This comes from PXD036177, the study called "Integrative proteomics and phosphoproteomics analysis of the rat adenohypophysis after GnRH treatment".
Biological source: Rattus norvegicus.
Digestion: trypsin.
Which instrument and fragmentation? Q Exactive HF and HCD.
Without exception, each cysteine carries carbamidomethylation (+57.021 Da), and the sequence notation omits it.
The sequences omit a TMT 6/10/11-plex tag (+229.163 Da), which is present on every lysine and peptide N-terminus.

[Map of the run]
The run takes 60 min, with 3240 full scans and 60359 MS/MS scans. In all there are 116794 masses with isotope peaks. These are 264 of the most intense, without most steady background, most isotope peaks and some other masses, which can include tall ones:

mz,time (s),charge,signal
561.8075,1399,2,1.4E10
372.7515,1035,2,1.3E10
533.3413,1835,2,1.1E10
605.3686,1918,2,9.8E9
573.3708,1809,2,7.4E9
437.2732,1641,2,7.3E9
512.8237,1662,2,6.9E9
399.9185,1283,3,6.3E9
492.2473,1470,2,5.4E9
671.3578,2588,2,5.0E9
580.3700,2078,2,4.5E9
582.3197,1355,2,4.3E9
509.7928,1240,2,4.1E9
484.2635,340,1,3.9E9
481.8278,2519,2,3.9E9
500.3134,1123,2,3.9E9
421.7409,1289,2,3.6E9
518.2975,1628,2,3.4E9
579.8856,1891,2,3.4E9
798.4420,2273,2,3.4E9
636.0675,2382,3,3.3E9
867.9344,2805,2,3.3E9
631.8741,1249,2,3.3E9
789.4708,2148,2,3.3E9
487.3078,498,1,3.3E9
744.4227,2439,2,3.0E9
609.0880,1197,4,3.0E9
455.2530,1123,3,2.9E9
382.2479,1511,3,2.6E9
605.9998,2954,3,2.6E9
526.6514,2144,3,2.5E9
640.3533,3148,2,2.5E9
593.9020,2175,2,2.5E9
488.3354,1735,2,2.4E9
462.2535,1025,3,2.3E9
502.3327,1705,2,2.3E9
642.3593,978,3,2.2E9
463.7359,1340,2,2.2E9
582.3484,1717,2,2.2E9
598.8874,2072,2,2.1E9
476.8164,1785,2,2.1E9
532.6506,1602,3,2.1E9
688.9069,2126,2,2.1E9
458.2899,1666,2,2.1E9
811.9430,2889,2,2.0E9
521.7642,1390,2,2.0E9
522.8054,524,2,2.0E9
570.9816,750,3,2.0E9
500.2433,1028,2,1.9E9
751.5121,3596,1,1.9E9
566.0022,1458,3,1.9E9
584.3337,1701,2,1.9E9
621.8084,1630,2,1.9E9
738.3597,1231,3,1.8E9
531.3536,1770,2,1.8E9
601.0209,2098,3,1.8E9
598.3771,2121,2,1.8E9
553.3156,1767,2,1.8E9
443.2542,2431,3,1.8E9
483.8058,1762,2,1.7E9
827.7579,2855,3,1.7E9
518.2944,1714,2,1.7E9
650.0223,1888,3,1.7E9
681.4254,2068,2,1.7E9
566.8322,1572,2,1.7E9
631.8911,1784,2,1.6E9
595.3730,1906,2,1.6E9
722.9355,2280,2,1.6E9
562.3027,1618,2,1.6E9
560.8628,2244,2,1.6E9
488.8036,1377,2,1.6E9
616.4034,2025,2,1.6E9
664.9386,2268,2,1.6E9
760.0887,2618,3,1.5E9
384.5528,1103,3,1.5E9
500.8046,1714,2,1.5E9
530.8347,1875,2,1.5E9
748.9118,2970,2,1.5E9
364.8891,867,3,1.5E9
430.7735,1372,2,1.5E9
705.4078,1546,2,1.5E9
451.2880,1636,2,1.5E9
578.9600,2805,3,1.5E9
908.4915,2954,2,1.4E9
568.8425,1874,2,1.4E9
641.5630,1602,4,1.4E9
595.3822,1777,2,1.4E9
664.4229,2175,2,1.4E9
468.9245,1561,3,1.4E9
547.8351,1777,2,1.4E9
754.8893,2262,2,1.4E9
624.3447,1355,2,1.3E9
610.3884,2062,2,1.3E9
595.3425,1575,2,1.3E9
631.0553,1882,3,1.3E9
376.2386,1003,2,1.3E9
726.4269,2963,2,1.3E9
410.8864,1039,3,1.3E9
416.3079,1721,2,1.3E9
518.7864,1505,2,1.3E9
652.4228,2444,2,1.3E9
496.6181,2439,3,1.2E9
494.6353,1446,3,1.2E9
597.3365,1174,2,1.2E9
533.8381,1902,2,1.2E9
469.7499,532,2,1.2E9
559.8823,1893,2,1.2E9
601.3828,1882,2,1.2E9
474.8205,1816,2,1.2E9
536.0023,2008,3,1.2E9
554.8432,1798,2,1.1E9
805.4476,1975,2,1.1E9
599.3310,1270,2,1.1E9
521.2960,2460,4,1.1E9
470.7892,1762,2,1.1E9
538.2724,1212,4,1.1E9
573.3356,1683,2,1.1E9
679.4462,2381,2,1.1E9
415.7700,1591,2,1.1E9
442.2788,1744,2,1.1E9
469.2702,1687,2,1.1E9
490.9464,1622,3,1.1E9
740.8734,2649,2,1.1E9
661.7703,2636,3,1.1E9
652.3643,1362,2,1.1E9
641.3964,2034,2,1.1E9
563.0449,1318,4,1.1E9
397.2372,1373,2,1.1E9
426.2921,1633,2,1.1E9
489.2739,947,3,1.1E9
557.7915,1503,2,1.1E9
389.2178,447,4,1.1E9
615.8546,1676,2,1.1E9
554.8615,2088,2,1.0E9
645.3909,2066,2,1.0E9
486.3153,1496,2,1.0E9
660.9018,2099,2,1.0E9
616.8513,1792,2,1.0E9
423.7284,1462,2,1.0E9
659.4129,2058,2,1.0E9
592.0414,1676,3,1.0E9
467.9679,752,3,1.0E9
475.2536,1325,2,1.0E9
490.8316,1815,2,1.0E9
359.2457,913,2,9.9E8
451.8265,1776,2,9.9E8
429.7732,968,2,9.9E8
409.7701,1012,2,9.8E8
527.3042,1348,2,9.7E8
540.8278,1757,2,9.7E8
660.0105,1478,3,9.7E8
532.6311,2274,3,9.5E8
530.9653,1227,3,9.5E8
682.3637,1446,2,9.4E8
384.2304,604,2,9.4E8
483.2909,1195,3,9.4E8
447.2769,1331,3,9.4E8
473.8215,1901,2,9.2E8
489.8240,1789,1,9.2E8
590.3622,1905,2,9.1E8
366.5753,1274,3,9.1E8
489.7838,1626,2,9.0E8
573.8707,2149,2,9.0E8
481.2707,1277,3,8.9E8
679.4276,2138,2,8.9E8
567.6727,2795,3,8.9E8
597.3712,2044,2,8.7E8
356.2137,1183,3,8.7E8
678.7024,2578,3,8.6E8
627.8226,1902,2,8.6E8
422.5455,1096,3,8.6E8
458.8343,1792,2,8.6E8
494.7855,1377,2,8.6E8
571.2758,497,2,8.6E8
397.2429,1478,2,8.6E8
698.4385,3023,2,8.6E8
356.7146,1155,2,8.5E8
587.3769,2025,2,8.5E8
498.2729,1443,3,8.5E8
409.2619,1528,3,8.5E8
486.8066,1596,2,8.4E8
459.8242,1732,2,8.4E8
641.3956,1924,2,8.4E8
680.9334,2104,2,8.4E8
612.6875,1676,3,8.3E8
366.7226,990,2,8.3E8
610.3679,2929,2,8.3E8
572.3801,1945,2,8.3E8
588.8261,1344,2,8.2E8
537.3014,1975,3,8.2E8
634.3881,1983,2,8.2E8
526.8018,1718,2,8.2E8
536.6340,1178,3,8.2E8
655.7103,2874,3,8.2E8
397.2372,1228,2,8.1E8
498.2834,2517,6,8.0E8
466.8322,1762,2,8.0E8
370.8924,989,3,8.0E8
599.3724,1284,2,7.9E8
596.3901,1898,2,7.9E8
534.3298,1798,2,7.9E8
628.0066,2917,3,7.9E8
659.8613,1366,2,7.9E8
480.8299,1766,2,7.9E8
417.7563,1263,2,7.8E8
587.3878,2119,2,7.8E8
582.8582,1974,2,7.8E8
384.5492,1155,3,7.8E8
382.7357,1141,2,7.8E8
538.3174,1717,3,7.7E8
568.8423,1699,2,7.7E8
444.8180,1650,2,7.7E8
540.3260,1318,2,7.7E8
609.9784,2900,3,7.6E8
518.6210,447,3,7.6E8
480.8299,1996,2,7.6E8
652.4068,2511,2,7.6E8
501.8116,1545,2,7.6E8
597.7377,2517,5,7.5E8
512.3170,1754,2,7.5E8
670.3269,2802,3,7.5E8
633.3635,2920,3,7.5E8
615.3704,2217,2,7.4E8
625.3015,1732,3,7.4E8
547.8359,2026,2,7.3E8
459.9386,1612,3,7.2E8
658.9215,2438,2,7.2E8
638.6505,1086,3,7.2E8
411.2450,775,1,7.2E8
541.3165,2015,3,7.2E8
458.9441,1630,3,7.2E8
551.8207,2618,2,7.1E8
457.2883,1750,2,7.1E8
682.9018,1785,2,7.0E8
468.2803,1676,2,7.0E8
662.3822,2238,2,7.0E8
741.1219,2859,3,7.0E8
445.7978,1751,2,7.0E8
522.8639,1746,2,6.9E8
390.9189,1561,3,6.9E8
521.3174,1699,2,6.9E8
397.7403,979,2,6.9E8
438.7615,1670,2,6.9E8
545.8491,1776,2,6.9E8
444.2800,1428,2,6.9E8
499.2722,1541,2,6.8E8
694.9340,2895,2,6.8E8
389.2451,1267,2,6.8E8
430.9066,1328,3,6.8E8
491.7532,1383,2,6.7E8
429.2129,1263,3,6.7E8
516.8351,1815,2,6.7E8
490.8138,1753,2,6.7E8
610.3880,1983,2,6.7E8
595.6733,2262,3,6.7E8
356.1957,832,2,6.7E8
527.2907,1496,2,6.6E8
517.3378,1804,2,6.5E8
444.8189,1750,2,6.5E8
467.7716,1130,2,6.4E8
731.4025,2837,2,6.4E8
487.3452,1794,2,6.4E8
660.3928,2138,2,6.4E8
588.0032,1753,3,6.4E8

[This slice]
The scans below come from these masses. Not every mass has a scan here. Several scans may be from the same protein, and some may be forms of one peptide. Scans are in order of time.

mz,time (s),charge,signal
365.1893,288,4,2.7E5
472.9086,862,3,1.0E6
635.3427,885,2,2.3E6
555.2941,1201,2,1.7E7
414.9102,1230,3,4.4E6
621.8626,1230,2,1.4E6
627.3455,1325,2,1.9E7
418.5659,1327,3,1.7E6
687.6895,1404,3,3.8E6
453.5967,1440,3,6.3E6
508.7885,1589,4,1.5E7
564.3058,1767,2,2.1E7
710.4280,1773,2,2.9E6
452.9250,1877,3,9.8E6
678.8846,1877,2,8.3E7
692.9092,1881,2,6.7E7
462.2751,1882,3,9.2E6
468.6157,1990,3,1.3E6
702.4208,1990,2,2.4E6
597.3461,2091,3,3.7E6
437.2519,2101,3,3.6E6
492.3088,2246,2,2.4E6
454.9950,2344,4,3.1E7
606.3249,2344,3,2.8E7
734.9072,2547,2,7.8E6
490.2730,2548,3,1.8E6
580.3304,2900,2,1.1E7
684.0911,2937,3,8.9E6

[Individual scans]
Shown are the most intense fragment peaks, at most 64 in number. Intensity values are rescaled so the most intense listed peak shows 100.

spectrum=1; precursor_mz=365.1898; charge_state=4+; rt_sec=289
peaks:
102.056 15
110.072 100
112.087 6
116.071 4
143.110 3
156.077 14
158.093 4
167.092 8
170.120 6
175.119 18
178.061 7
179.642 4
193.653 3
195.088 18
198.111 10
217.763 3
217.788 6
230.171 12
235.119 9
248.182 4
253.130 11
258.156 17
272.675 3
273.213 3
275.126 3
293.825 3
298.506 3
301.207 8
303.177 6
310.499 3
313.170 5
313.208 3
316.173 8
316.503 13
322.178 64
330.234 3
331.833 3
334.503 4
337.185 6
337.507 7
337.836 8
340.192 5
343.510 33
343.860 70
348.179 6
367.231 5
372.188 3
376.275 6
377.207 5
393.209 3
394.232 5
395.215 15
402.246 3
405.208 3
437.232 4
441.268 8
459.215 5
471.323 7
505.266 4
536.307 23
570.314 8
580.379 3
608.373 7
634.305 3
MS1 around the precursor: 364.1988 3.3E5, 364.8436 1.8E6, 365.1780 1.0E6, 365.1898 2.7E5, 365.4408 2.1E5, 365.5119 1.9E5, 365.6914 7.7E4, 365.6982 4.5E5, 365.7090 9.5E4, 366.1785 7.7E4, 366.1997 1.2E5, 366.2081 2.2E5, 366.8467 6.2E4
What each peak is: nothing assigned
ID: no peptide assigned

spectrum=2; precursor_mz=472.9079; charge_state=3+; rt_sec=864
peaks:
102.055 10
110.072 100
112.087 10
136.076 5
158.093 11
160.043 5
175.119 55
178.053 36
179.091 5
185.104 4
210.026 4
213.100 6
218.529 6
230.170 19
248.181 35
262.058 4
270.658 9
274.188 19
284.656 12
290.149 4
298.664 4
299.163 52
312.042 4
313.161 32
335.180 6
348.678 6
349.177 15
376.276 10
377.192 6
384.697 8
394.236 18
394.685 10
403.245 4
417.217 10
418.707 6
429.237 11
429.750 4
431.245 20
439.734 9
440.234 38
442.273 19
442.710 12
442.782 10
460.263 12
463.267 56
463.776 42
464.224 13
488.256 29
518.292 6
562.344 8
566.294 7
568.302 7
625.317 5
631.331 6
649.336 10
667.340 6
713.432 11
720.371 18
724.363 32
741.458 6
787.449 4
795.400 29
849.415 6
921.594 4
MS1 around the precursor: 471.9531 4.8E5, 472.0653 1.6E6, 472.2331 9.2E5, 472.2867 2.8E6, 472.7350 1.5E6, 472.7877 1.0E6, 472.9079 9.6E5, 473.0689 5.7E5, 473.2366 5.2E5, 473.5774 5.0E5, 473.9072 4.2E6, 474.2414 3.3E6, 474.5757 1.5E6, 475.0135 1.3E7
What each peak is: 175.12 (y1), 518.29 (y4), 649.34 (y5), 720.37 (y6), 849.42 (y7), 431.25 (b2), 568.30 (b3), 284.66 (b3 2+), 349.18 (b4 2+), 384.70 (b5 2+), 158.09 (y1-NH3), 102.06 (imm(E)), 110.07 (imm(H)), 112.09 (imm(R-NH3)), 230.17 (cleaved tag)
ID: SNHEAMETLR
Probability correct: 0.99
Lower-ranked matches: -

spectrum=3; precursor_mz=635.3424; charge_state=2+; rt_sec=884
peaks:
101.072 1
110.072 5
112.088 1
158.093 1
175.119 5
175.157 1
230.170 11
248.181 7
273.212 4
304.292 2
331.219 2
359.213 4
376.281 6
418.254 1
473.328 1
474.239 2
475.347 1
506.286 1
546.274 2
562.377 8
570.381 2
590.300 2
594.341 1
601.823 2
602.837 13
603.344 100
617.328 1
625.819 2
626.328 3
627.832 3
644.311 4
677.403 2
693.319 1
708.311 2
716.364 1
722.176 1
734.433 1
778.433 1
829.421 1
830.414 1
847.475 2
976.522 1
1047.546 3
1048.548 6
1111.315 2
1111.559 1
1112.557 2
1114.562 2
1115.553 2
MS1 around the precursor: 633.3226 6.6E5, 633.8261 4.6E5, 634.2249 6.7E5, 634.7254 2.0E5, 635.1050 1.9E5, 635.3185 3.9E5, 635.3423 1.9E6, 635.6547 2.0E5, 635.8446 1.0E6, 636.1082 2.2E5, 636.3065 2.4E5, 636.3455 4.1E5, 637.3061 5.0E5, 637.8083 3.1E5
What each peak is: 376.28 (y1), 475.35 (y2), 562.38 (y3), 677.40 (y4), 359.21 (b1), 708.31 (b4), 847.48 (y6-CH4SO), 644.31 (b4-CH4SO), 830.41 (b6-CH4SO), 331.22 (a1), 418.25 (a2), 603.34 (parent-CH4SO 2+), 626.33 (parent-H2O 2+), 230.17 (cleaved tag)
ID: ESM(ox)DSVK
Probability correct: 0.90
Lower-ranked matches: -

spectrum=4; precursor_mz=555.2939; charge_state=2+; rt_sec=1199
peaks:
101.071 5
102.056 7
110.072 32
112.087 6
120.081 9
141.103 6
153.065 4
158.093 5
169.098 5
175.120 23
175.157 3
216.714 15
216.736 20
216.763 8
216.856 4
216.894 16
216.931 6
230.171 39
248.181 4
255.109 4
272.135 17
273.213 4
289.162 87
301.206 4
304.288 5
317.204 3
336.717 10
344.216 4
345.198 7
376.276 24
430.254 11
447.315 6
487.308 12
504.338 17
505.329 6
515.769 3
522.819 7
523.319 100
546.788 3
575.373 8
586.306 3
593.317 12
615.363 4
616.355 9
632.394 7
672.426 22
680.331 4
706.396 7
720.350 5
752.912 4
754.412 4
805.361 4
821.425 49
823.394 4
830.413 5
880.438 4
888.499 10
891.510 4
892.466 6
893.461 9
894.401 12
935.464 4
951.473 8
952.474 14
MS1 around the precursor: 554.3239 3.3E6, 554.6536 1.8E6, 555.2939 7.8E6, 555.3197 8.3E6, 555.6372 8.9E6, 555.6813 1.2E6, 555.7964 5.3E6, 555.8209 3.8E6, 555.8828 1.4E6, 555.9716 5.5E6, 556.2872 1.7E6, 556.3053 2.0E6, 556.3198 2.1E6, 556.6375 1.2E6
What each peak is: 175.12 (y1), 289.16 (y2), 680.33 (y5), 301.21 (b1), 430.25 (b2), 593.32 (b3), 706.40 (b4), 821.43 (b5), 935.46 (b6), 158.09 (y1-NH3), 272.14 (y2-NH3), 273.21 (a1), 546.79 (parent-NH3 2+), 102.06 (imm(E)), 112.09 (imm(R-NH3)), 230.17 (cleaved tag)
ID: AEYLN(deam)NR
Probability correct: 0.99
Lower-ranked matches: -

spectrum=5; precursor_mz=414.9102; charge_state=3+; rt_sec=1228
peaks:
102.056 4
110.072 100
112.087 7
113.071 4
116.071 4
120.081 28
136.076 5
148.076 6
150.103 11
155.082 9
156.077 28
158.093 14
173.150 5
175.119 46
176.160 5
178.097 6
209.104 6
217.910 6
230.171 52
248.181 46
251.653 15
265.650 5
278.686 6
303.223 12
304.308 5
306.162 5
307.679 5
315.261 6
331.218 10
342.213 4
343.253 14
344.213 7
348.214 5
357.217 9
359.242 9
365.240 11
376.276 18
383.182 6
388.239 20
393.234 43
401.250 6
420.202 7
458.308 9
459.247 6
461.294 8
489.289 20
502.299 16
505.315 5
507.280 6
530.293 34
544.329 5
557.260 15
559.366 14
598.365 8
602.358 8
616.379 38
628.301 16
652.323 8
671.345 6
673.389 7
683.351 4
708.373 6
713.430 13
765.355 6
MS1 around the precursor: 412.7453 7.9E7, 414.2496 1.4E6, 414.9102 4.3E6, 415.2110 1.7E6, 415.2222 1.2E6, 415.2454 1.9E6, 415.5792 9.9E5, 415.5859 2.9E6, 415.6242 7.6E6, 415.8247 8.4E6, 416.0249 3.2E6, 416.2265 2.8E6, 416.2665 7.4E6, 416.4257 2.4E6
What each peak is: 175.12 (y1), 359.24 (y3), 458.31 (y4), 616.38 (y6), 713.43 (y7), 357.22 (y7 2+), 393.23 (b1), 530.29 (b2), 265.65 (b2 2+), 158.09 (y1-NH3), 342.21 (y3-NH3), 598.37 (y6-H2O), 348.21 (y7-H2O 2+), 365.24 (a1), 502.30 (a2), 155.08 (PG internal), 110.07 (imm(H)), 112.09 (imm(R-NH3)), 136.08 (imm(Y)), 230.17 (cleaved tag)
ID: YHPGTVALR
Probability correct: 0.99
Lower-ranked matches: -

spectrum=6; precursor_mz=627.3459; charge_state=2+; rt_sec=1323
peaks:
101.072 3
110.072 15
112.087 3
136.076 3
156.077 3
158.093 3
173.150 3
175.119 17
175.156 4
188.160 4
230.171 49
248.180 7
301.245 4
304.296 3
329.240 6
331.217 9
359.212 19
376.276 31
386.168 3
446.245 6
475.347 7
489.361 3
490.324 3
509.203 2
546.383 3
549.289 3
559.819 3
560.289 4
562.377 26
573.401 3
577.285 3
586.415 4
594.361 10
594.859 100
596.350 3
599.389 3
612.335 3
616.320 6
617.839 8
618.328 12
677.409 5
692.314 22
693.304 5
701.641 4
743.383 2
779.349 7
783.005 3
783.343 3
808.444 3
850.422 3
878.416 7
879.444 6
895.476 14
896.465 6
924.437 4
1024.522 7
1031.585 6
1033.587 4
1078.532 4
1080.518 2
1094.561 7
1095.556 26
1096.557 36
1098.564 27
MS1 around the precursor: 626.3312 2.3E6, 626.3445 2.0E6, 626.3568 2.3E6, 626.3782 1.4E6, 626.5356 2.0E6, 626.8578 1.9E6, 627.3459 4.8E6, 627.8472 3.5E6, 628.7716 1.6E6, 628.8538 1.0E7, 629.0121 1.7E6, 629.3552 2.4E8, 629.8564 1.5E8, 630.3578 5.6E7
Compared with scan 3, the neutral mass is about 15.99 Da lighter. Recurring here: that scan's b1, y1, y2, y3 and y4. Shifted by that mass: that scan's b4 to 692.31.
What each peak is: 376.28 (y1), 475.35 (y2), 562.38 (y3), 677.41 (y4), 808.44 (y5), 895.48 (y6), 359.21 (b1), 446.25 (b2), 577.29 (b3), 692.31 (b4), 779.35 (b5), 878.42 (b6), 331.22 (a1), 549.29 (a3), 850.42 (a6), 230.17 (cleaved tag)
ID: ESMDSVK
Probability correct: 0.99
Lower-ranked matches: -

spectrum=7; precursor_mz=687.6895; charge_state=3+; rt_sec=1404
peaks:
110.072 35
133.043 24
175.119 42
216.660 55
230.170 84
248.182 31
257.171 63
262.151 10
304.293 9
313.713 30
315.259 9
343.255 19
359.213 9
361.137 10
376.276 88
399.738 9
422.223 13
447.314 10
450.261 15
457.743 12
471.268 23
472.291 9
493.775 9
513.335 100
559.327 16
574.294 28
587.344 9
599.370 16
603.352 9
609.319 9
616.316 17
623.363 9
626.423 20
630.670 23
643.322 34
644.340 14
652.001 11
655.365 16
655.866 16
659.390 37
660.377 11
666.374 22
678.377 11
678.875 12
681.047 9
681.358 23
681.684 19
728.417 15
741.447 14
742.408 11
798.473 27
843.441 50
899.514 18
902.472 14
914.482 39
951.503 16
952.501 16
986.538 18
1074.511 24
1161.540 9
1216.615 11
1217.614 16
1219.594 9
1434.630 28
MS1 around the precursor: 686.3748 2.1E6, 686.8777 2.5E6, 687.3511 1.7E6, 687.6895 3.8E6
What each peak is: 376.28 (y1), 513.34 (y2), 257.17 (y2 2+), 626.42 (y3), 313.71 (y3 2+), 741.45 (y4), 798.47 (y5), 399.74 (y5 2+), 899.51 (y6), 450.26 (y6 2+), 986.54 (y7), 493.78 (y7 2+), 1217.61 (y9), 609.32 (y9 2+), 343.26 (b1), 599.37 (b3), 728.42 (b4), 843.44 (b5), 914.48 (b6), 1074.51 (b7), 1161.54 (b8), 1434.63 (b11), 315.26 (a1), 681.36 (parent-H2O 3+), 681.68 (parent-NH3 3+), 361.14 (STGD internal), 110.07 (imm(H)), 133.04 (imm(C(cam))), 230.17 (cleaved tag)
ID: LQQEDACSTGDIHK via the M+1 peak
Probability correct: 0.99
Lower-ranked matches: -

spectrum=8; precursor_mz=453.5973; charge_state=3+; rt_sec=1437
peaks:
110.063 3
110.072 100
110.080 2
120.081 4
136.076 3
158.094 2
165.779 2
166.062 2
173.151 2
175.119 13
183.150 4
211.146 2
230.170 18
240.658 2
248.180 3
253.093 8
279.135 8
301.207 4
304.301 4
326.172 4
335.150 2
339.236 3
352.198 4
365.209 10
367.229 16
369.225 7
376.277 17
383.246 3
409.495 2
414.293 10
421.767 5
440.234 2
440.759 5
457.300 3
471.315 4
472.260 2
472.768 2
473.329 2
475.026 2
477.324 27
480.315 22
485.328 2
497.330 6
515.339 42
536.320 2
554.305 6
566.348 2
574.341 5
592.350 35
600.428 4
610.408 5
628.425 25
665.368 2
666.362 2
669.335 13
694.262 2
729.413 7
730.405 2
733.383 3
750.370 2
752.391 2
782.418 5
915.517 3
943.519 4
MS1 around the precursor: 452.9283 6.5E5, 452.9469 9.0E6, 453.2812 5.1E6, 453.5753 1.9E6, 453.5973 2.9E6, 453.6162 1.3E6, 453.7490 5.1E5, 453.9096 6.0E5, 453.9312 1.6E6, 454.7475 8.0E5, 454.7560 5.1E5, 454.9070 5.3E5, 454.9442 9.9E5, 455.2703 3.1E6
What each peak is: 175.12 (y1), 369.23 (y3), 554.31 (y5), 669.34 (y6), 782.42 (y7), 440.23 (y8 2+), 367.23 (b1), 480.32 (b2), 240.66 (b2 2+), 158.09 (y1-NH3), 352.20 (y3-NH3), 339.24 (a1), 326.17 (PLD internal), 110.07 (imm(H)), 230.17 (cleaved tag)
ID: HLPLDGQPPR
Probability correct: 0.99
Lower-ranked matches: -
Likely co-fragmented peptide: ALTIHDTK (3+, m/z 452.95): 376.28 (y1), 414.29 (b2), 477.32 (y2), 515.34 (b3), 592.35 (y3), 628.43 (b4), 729.41 (y4)

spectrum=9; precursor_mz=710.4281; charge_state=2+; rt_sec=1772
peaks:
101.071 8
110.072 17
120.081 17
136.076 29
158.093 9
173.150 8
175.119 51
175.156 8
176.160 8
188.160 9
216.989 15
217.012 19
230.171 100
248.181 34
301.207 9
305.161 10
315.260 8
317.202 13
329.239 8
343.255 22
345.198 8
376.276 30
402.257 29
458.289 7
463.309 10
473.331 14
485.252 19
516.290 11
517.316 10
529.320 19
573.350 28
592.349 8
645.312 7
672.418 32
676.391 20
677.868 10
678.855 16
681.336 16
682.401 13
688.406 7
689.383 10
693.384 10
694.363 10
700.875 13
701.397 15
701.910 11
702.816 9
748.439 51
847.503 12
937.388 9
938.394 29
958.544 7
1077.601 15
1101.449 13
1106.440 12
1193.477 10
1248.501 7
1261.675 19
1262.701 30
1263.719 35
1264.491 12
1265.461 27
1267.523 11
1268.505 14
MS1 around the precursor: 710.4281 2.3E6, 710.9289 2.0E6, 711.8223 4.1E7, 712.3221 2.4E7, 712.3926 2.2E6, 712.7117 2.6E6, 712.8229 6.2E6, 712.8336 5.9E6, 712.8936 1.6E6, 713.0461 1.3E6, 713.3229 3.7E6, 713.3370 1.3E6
What each peak is: 376.28 (y1), 463.31 (y2), 748.44 (y5), 847.50 (y6), 1077.60 (y8), 343.26 (b1), 573.35 (b3), 672.42 (b4), 958.54 (y7-H2O), 315.26 (a1), 701.91 (parent-NH3 2+), 230.17 (cleaved tag)
ID: LTEVPTSSK
Probability correct: 0.98
Lower-ranked matches: -

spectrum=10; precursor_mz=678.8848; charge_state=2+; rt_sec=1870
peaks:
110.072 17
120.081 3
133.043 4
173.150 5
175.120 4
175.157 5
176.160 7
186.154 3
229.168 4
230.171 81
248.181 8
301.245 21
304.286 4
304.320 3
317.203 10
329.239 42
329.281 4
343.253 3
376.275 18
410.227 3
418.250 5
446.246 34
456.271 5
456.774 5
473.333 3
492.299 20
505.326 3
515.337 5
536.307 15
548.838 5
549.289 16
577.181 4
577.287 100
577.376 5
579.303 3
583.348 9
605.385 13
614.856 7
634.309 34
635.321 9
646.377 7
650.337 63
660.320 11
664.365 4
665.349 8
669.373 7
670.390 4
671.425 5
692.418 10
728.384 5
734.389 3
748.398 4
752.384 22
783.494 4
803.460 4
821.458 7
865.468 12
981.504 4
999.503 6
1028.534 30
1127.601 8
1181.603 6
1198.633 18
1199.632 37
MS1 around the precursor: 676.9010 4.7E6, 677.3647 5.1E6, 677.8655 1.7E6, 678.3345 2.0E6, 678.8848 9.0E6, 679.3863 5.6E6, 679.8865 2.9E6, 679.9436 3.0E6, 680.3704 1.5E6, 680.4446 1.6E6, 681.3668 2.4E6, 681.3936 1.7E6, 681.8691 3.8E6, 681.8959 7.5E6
What each peak is: 376.28 (y1), 536.31 (y2), 665.35 (y3), 752.38 (y4), 865.47 (y5), 1028.53 (y6), 329.24 (b1), 492.30 (b2), 605.39 (b3), 692.42 (b4), 821.46 (b5), 981.50 (b6), 803.46 (b5-H2O), 301.25 (a1), 133.04 (imm(C(cam))), 230.17 (cleaved tag)
ID: VYLSECK
Probability correct: 0.99
Lower-ranked matches: -

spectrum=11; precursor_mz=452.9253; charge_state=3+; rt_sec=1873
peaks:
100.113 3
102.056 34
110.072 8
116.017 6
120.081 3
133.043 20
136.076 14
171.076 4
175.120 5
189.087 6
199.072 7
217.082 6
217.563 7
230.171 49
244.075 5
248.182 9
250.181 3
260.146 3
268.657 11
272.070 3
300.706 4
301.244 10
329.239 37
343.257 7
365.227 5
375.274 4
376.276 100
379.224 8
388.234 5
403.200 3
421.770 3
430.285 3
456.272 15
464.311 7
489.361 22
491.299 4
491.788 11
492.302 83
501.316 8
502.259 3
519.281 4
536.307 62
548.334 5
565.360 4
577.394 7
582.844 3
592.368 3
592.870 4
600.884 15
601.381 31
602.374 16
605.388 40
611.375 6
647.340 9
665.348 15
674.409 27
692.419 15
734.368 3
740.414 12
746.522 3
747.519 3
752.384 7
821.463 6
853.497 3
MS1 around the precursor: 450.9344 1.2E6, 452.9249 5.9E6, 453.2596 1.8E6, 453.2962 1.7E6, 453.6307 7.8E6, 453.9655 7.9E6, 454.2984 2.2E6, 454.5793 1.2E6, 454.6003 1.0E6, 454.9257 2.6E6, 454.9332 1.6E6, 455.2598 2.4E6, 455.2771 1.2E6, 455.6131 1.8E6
The same neutral mass as scan 10, at another charge and at about the same time. Shared peaks include that scan's b2, b3, b4, b5, y1, y2, y3 and y4.
What each peak is: 376.28 (y1), 536.31 (y2), 268.66 (y2 2+), 665.35 (y3), 752.38 (y4), 329.24 (b1), 492.30 (b2), 605.39 (b3), 692.42 (b4), 821.46 (b5), 519.28 (y2-NH3), 260.15 (y2-NH3 2+), 647.34 (y3-H2O), 734.37 (y4-H2O), 674.41 (b4-H2O), 301.24 (a1), 464.31 (a2), 577.39 (a3), 189.09 (SE-CO internal), 199.07 (SE-H2O internal), 217.08 (SE internal), 102.06 (imm(E)), 133.04 (imm(C(cam))), 136.08 (imm(Y)), 230.17 (cleaved tag)
ID: VYLSECK
Probability correct: 0.99
Lower-ranked matches: -

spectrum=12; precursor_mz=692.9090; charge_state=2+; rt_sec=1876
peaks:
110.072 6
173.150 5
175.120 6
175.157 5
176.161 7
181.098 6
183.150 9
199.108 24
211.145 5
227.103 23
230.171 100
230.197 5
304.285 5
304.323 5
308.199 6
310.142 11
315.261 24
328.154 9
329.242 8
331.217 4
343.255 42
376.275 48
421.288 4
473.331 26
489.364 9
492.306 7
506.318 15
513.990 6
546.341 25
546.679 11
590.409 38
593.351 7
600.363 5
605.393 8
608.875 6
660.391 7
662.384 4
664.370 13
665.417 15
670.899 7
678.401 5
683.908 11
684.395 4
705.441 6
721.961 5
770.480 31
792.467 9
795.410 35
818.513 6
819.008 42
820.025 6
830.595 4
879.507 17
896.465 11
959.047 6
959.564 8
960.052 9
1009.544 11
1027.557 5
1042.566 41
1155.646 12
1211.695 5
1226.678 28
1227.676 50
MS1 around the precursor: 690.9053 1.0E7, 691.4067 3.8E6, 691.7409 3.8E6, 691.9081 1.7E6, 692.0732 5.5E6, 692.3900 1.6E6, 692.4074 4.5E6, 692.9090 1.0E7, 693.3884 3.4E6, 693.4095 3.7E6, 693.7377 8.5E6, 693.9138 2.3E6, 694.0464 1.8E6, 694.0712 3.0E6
What each peak is: 376.28 (y1), 489.36 (y2), 590.41 (y3), 705.44 (y4), 792.47 (y5), 879.51 (y6), 1042.57 (y7), 343.26 (b1), 506.32 (b2), 593.35 (b3), 795.41 (b5), 896.47 (b6), 1009.54 (b7), 315.26 (a1), 683.91 (parent-H2O 2+), 684.40 (parent-NH3 2+), 230.17 (cleaved tag)
ID: IYSSDTIK
Probability correct: 0.99
Lower-ranked matches: -

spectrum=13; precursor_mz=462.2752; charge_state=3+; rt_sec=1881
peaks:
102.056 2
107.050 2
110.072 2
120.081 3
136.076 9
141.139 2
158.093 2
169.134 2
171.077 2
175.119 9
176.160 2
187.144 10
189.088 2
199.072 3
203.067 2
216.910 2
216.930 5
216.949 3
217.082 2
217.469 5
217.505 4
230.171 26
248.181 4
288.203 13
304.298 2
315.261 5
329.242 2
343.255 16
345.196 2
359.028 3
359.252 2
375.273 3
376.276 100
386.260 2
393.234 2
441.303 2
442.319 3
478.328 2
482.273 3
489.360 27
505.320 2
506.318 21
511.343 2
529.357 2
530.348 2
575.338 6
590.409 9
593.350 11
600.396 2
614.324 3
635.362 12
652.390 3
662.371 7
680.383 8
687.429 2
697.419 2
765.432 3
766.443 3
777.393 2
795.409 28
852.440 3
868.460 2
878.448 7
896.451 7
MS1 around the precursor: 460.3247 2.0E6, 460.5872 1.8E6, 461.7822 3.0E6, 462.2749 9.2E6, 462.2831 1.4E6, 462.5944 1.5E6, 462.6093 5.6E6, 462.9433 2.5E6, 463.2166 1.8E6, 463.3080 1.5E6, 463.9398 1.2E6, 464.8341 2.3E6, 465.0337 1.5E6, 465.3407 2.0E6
Same neutral mass as scan 12, at another charge and at about the same time. Shared peaks include scan 12's b1, b2, b3, b5, b6, y1, y2 and y3.
What each peak is: 376.28 (y1), 489.36 (y2), 590.41 (y3), 343.26 (b1), 506.32 (b2), 593.35 (b3), 680.38 (b4), 795.41 (b5), 896.45 (b6), 359.25 (y1-NH3), 687.43 (y4-H2O), 575.34 (b3-H2O), 662.37 (b4-H2O), 777.39 (b5-H2O), 878.45 (b6-H2O), 315.26 (a1), 478.33 (a2), 652.39 (a4), 868.46 (a6), 189.09 (DT-CO internal), 199.07 (DT-H2O internal), 203.07 (SD internal), 217.08 (DT internal), 136.08 (imm(Y)), 230.17 (cleaved tag)
ID: IYSSDTIK
Probability correct: 0.99
Lower-ranked matches: -

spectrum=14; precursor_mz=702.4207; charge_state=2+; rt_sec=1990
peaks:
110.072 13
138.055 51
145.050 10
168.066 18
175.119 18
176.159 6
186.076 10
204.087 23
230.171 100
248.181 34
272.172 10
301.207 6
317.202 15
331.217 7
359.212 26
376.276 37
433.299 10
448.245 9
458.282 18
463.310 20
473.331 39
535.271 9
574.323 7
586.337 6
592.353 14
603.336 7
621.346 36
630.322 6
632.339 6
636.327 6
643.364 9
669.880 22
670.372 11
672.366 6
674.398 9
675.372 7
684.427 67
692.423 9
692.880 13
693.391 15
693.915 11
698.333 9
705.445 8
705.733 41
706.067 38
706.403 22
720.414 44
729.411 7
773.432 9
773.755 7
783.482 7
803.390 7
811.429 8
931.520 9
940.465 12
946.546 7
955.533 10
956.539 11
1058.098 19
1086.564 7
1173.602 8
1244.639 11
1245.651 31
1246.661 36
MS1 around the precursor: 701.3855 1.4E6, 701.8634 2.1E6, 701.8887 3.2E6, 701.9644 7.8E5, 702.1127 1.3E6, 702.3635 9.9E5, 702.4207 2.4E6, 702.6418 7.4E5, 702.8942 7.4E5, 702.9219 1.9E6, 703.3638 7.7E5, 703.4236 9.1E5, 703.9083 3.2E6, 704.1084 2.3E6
What each peak is: 376.28 (y1), 473.33 (y2), 684.43 (y4), 783.48 (y5), 946.55 (y6), 359.21 (b1), 458.28 (b2), 621.35 (b3), 720.41 (b4), 931.52 (b6), 603.34 (b3-H2O), 331.22 (a1), 692.42 (a4), 693.92 (parent-NH3 2+), 230.17 (cleaved tag)
ID: EVYVPNPK
Probability correct: 0.99
Lower-ranked matches: -

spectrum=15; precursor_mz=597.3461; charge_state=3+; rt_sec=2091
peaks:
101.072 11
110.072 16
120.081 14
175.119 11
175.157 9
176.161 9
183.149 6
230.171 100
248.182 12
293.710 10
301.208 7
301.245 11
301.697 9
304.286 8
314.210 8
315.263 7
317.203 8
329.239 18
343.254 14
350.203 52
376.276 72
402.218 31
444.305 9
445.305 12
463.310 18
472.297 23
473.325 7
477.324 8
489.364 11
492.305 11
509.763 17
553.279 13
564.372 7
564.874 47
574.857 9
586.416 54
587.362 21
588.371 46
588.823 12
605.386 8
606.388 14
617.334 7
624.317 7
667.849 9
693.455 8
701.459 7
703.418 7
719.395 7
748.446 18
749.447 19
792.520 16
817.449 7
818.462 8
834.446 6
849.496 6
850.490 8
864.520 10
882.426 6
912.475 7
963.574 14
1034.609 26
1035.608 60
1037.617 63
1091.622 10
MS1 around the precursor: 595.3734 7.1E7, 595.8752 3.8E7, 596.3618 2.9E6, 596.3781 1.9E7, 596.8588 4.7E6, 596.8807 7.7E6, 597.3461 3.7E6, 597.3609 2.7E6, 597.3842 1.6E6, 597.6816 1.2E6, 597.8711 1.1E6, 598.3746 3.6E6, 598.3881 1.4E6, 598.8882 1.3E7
What each peak is: 376.28 (y1), 489.36 (y2), 586.42 (y3), 293.71 (y3 2+), 1034.61 (y7), 1091.62 (y8), 350.20 (b4 2+), 509.76 (b7 2+), 553.28 (b8 2+), 120.08 (imm(F)), 230.17 (cleaved tag)
ID: RTPDGFDSVPLK
Probability correct: 0.99
Lower-ranked matches: -

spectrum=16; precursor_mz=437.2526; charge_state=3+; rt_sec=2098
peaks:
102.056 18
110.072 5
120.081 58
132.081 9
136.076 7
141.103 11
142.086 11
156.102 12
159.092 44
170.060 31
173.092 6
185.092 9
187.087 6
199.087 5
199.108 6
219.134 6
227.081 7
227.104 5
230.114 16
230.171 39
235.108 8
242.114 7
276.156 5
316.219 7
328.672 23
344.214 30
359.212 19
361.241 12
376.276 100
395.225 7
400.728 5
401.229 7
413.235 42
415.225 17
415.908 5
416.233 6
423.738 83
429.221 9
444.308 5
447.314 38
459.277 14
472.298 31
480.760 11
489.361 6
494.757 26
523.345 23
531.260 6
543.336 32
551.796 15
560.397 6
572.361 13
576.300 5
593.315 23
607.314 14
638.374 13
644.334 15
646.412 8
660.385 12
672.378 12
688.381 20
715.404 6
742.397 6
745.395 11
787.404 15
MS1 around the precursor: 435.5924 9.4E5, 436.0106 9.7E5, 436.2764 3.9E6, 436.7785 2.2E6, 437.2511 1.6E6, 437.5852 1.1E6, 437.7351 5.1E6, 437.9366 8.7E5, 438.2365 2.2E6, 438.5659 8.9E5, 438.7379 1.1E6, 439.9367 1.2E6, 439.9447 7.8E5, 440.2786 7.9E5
What each peak is: 376.28 (y1), 523.35 (y2), 638.37 (y3), 359.21 (b1), 472.30 (b2), 543.34 (b3), 672.38 (b4), 787.40 (b5), 102.06 (imm(E)), 120.08 (imm(F)), 230.17 (cleaved tag)
ID: EIAQ(deam)DFK
Probability correct: 0.99
Lower-ranked matches: -

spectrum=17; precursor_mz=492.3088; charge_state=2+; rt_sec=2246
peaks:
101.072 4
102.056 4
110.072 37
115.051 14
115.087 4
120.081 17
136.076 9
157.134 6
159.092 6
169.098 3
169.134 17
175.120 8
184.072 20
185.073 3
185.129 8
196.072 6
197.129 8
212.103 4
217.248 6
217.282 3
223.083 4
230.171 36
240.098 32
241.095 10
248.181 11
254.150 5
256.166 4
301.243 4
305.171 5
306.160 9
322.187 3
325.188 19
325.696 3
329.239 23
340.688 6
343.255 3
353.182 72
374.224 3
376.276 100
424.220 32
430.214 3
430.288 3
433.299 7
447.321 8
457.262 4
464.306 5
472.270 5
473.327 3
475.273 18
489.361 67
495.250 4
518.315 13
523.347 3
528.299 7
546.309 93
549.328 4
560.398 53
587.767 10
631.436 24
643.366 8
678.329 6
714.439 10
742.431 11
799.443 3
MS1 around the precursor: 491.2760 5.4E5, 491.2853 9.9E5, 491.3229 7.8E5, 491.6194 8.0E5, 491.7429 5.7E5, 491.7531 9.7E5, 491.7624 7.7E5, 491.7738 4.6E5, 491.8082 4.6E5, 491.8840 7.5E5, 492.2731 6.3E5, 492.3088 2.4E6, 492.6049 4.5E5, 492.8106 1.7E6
What each peak is: nothing assigned
ID: not identified

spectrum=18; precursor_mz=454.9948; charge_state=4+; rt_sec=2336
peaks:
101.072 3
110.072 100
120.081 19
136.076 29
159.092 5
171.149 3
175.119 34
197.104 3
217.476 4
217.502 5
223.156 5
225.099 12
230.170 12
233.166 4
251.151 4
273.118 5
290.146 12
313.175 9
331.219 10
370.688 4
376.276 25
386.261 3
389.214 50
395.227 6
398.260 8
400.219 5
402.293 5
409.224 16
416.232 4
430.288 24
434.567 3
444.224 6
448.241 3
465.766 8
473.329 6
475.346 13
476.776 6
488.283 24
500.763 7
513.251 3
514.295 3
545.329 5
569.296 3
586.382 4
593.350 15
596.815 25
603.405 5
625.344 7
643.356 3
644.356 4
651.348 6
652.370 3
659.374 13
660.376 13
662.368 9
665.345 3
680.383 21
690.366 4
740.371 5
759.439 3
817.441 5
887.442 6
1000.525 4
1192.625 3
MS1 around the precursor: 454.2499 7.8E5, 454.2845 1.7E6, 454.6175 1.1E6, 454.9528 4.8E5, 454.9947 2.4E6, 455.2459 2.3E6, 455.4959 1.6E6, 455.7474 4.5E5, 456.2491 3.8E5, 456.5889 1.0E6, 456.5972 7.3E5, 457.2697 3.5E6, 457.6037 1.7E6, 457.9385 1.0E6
What each peak is: 175.12 (y1), 290.15 (y2), 389.21 (y3), 488.28 (y4), 625.34 (y5), 313.18 (y5 2+), 740.37 (y6), 370.69 (y6 2+), 887.44 (y7), 444.22 (y7 2+), 1000.53 (y8), 500.76 (y8 2+), 569.30 (y9 2+), 331.22 (b1), 430.29 (b2), 593.35 (b3), 680.38 (b4), 817.44 (b5), 409.22 (b5 2+), 465.77 (b6 2+), 1192.63 (b8), 596.82 (b8 2+), 665.35 (b9 2+), 273.12 (y2-NH3), 662.37 (b4-H2O), 400.22 (b5-H2O 2+), 402.29 (a2), 197.10 (SH-CO internal), 223.16 (HL-CO internal), 225.10 (SH internal), 251.15 (HL internal), 110.07 (imm(H)), 120.08 (imm(F)), 136.08 (imm(Y)), 230.17 (cleaved tag)
ID: TVYSHLFDHVVDR
Probability correct: 0.99
Lower-ranked matches: -

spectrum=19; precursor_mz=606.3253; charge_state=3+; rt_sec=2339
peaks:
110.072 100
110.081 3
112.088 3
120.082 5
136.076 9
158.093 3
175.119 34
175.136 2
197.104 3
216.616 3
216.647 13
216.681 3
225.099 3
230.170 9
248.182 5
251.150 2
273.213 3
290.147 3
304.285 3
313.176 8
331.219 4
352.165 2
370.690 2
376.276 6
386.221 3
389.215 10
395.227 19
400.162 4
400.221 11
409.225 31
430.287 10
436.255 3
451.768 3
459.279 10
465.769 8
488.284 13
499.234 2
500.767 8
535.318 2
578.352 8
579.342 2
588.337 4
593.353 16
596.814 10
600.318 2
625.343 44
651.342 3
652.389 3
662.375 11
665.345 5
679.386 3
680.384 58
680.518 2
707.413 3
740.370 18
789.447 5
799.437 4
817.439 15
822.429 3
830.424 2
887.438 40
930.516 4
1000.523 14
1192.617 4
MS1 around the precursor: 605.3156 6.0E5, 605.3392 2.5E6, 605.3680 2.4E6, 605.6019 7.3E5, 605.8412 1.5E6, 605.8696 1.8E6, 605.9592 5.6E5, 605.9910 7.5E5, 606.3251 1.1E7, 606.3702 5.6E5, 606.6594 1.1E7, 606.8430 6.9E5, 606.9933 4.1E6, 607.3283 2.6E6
The same neutral mass as scan 18, in a different charge state and at about the same time. The peaks in common include scan 18's y4, y5, y5 2+, y6, y6 2+, y7, y8 and y8 2+.
What each peak is: 175.12 (y1), 290.15 (y2), 389.22 (y3), 488.28 (y4), 625.34 (y5), 313.18 (y5 2+), 740.37 (y6), 370.69 (y6 2+), 887.44 (y7), 1000.52 (y8), 500.77 (y8 2+), 331.22 (b1), 430.29 (b2), 593.35 (b3), 680.38 (b4), 817.44 (b5), 409.23 (b5 2+), 465.77 (b6 2+), 1192.62 (b8), 596.81 (b8 2+), 665.35 (b9 2+), 158.09 (y1-NH3), 662.38 (b4-H2O), 799.44 (b5-H2O), 400.22 (b5-H2O 2+), 652.39 (a4), 789.45 (a5), 600.32 (parent-H2O 3+), 197.10 (SH-CO internal), 225.10 (SH internal), 251.15 (HL internal), 352.17 (DHV internal), 400.16 (FDH internal), 499.23 (FDHV internal), 110.07 (imm(H)), 112.09 (imm(R-NH3)), 120.08 (imm(F)), 136.08 (imm(Y)), 230.17 (cleaved tag)
ID: TVYSHLFDHVVDR
Probability correct: 0.99
Lower-ranked matches: -

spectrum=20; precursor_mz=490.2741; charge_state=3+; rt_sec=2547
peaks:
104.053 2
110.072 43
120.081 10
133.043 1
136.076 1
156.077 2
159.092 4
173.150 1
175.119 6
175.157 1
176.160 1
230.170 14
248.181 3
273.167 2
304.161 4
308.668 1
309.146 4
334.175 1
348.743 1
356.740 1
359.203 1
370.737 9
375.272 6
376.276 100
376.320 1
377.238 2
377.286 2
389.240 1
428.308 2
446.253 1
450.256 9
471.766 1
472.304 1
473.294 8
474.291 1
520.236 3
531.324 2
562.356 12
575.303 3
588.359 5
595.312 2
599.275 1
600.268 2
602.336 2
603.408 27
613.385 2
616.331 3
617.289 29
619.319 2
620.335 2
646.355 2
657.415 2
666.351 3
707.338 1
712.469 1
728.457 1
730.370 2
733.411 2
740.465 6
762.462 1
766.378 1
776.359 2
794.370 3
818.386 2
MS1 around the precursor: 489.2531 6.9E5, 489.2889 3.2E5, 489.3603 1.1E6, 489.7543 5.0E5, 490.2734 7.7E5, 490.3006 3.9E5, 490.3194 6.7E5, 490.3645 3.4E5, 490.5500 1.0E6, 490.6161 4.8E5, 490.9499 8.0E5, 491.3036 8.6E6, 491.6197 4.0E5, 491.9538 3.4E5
What each peak is: 376.28 (y1), 562.36 (y2), 450.26 (b2), 707.34 (b4), 794.37 (b5), 273.17 (y2-NH3 2+), 776.36 (b5-H2O), 766.38 (a5), 133.04 (imm(C(cam))), 136.08 (imm(Y)), 159.09 (imm(W)), 230.17 (cleaved tag)
ID: GYPCSLWK
Probability correct: 0.98
Lower-ranked matches: -

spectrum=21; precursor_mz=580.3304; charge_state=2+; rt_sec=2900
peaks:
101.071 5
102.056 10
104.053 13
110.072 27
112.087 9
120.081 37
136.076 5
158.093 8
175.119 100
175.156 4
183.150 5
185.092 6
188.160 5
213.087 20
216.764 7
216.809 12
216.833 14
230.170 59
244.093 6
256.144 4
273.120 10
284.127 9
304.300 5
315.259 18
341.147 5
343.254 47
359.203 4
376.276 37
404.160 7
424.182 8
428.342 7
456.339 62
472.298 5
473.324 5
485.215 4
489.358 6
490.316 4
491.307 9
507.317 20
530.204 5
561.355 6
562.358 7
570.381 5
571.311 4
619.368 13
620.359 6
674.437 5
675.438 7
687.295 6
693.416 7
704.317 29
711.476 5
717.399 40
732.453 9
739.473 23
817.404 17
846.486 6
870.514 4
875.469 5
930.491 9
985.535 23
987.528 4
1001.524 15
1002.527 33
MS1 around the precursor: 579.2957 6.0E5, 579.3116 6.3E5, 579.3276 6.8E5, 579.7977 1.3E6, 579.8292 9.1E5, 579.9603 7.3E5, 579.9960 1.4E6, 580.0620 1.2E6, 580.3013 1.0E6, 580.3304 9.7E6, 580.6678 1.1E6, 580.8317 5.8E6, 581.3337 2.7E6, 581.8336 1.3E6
What each peak is: 175.12 (y1), 704.32 (y5), 817.40 (y6), 343.25 (b1), 456.34 (b2), 739.47 (b4), 870.51 (b5), 985.54 (b6), 158.09 (y1-NH3), 273.12 (y2-NH3), 404.16 (y3-NH3), 687.30 (y5-NH3), 315.26 (a1), 428.34 (a2), 711.48 (a4), 530.20 (PWMD internal), 104.05 (imm(M)), 112.09 (imm(R-NH3)), 230.17 (cleaved tag)
ID: LLPWMDR
Probability correct: 0.99
Lower-ranked matches: -

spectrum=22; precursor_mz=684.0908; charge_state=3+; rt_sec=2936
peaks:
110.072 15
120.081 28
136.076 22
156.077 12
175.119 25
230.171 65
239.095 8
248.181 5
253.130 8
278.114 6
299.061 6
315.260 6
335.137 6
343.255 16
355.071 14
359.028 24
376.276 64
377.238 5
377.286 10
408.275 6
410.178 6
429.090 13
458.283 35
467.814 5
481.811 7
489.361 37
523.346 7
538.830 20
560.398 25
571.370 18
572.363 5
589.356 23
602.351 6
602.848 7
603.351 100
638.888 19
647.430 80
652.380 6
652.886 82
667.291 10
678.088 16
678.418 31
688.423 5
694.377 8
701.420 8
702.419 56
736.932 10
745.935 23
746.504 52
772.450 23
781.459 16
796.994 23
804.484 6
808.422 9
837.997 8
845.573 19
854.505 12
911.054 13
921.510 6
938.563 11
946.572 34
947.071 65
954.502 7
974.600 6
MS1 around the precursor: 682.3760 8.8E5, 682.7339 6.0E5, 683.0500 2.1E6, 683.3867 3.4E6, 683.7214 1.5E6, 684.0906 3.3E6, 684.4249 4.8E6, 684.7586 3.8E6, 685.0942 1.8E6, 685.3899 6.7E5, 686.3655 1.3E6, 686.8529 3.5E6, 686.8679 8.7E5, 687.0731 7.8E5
What each peak is: 376.28 (y1), 489.36 (y2), 560.40 (y3), 647.43 (y4), 746.50 (y5), 845.57 (y6), 796.99 (y10 2+), 854.51 (y11 2+), 343.26 (b1), 458.28 (b2), 408.28 (b3 2+), 481.81 (b4 2+), 538.83 (b5 2+), 603.35 (b6 2+), 652.89 (b7 2+), 702.42 (b8 2+), 745.94 (b9 2+), 781.46 (b10 2+), 838.00 (b11 2+), 736.93 (b9-H2O 2+), 772.45 (b10-H2O 2+), 315.26 (a1), 678.09 (parent-H2O 3+), 678.42 (parent-NH3 3+), 120.08 (imm(F)), 230.17 (cleaved tag)
ID: LDKFNEVVSALK
Probability correct: 0.99
Lower-ranked matches: -

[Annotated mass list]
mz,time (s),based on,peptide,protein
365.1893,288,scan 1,unknown,-
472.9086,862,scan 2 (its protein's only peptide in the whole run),SNHEAMETLR,Pard3b (rests on one peptide)
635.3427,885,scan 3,ESM(ox)DSVK,Qsox2
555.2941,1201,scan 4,AEYLN(deam)NR,Plg
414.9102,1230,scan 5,YHPGTVALR,H3f4
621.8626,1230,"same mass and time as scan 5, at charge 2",YHPGTVALR,H3f4
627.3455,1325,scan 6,ESMDSVK,Qsox2
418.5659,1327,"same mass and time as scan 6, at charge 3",ESMDSVK,Qsox2
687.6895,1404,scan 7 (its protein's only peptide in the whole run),LQQEDACSTGDIHK via the M+1 peak,Tasor (rests on one peptide)
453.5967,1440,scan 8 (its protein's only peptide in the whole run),HLPLDGQPPR,Pkd2 (rests on one peptide)
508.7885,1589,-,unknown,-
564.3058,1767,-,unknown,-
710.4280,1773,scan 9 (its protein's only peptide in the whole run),LTEVPTSSK,Clmn (rests on one peptide)
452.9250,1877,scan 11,VYLSECK,Plg
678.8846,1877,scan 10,VYLSECK,Plg
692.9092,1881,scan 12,IYSSDTIK,Myo6
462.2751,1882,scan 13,IYSSDTIK,Myo6
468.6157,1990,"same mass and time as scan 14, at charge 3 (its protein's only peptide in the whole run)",EVYVPNPK,Mrpl27 (rests on one peptide)
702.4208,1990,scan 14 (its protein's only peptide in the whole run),EVYVPNPK,Mrpl27 (rests on one peptide)
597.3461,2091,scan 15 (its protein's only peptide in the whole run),RTPDGFDSVPLK,Elapor1 (rests on one peptide)
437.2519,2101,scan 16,EIAQ(deam)DFK,H3f4 (or a close relative)
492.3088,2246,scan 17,unknown,-
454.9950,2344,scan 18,TVYSHLFDHVVDR,Myo6
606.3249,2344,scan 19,TVYSHLFDHVVDR,Myo6
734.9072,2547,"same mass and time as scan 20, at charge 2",GYPCSLWK,Qsox2
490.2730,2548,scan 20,GYPCSLWK,Qsox2
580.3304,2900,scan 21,LLPWMDR,Tcn2
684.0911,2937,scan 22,LDKFNEVVSALK,Myo6

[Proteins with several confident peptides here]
- Scans 3, 6 and 20: 2 peptides of Sulfhydryl oxidase (Qsox2, D3ZP13). These scans cover residues 471-478 and 533-539 of its 742 residues.
- Scans 4, 10 and 11: 2 peptides of Plasminogen (Plg, Q01177). These scans cover residues 98-104 and 734-740 of its 812 residues.
- Scans 5 and 16: 2 peptides of Histone H3 (H3f4, A6HEW6). These scans cover residues 42-50 and 74-80 of its 136 residues. 1 of the peptides could also come from a close relative.
- Scans 12, 13, 18, 19 and 22: 3 peptides of Unconventional myosin-VI (Myo6, A0A8I6ACM8). These scans cover residues 106-113, 426-438 and 850-861 of its 1294 residues.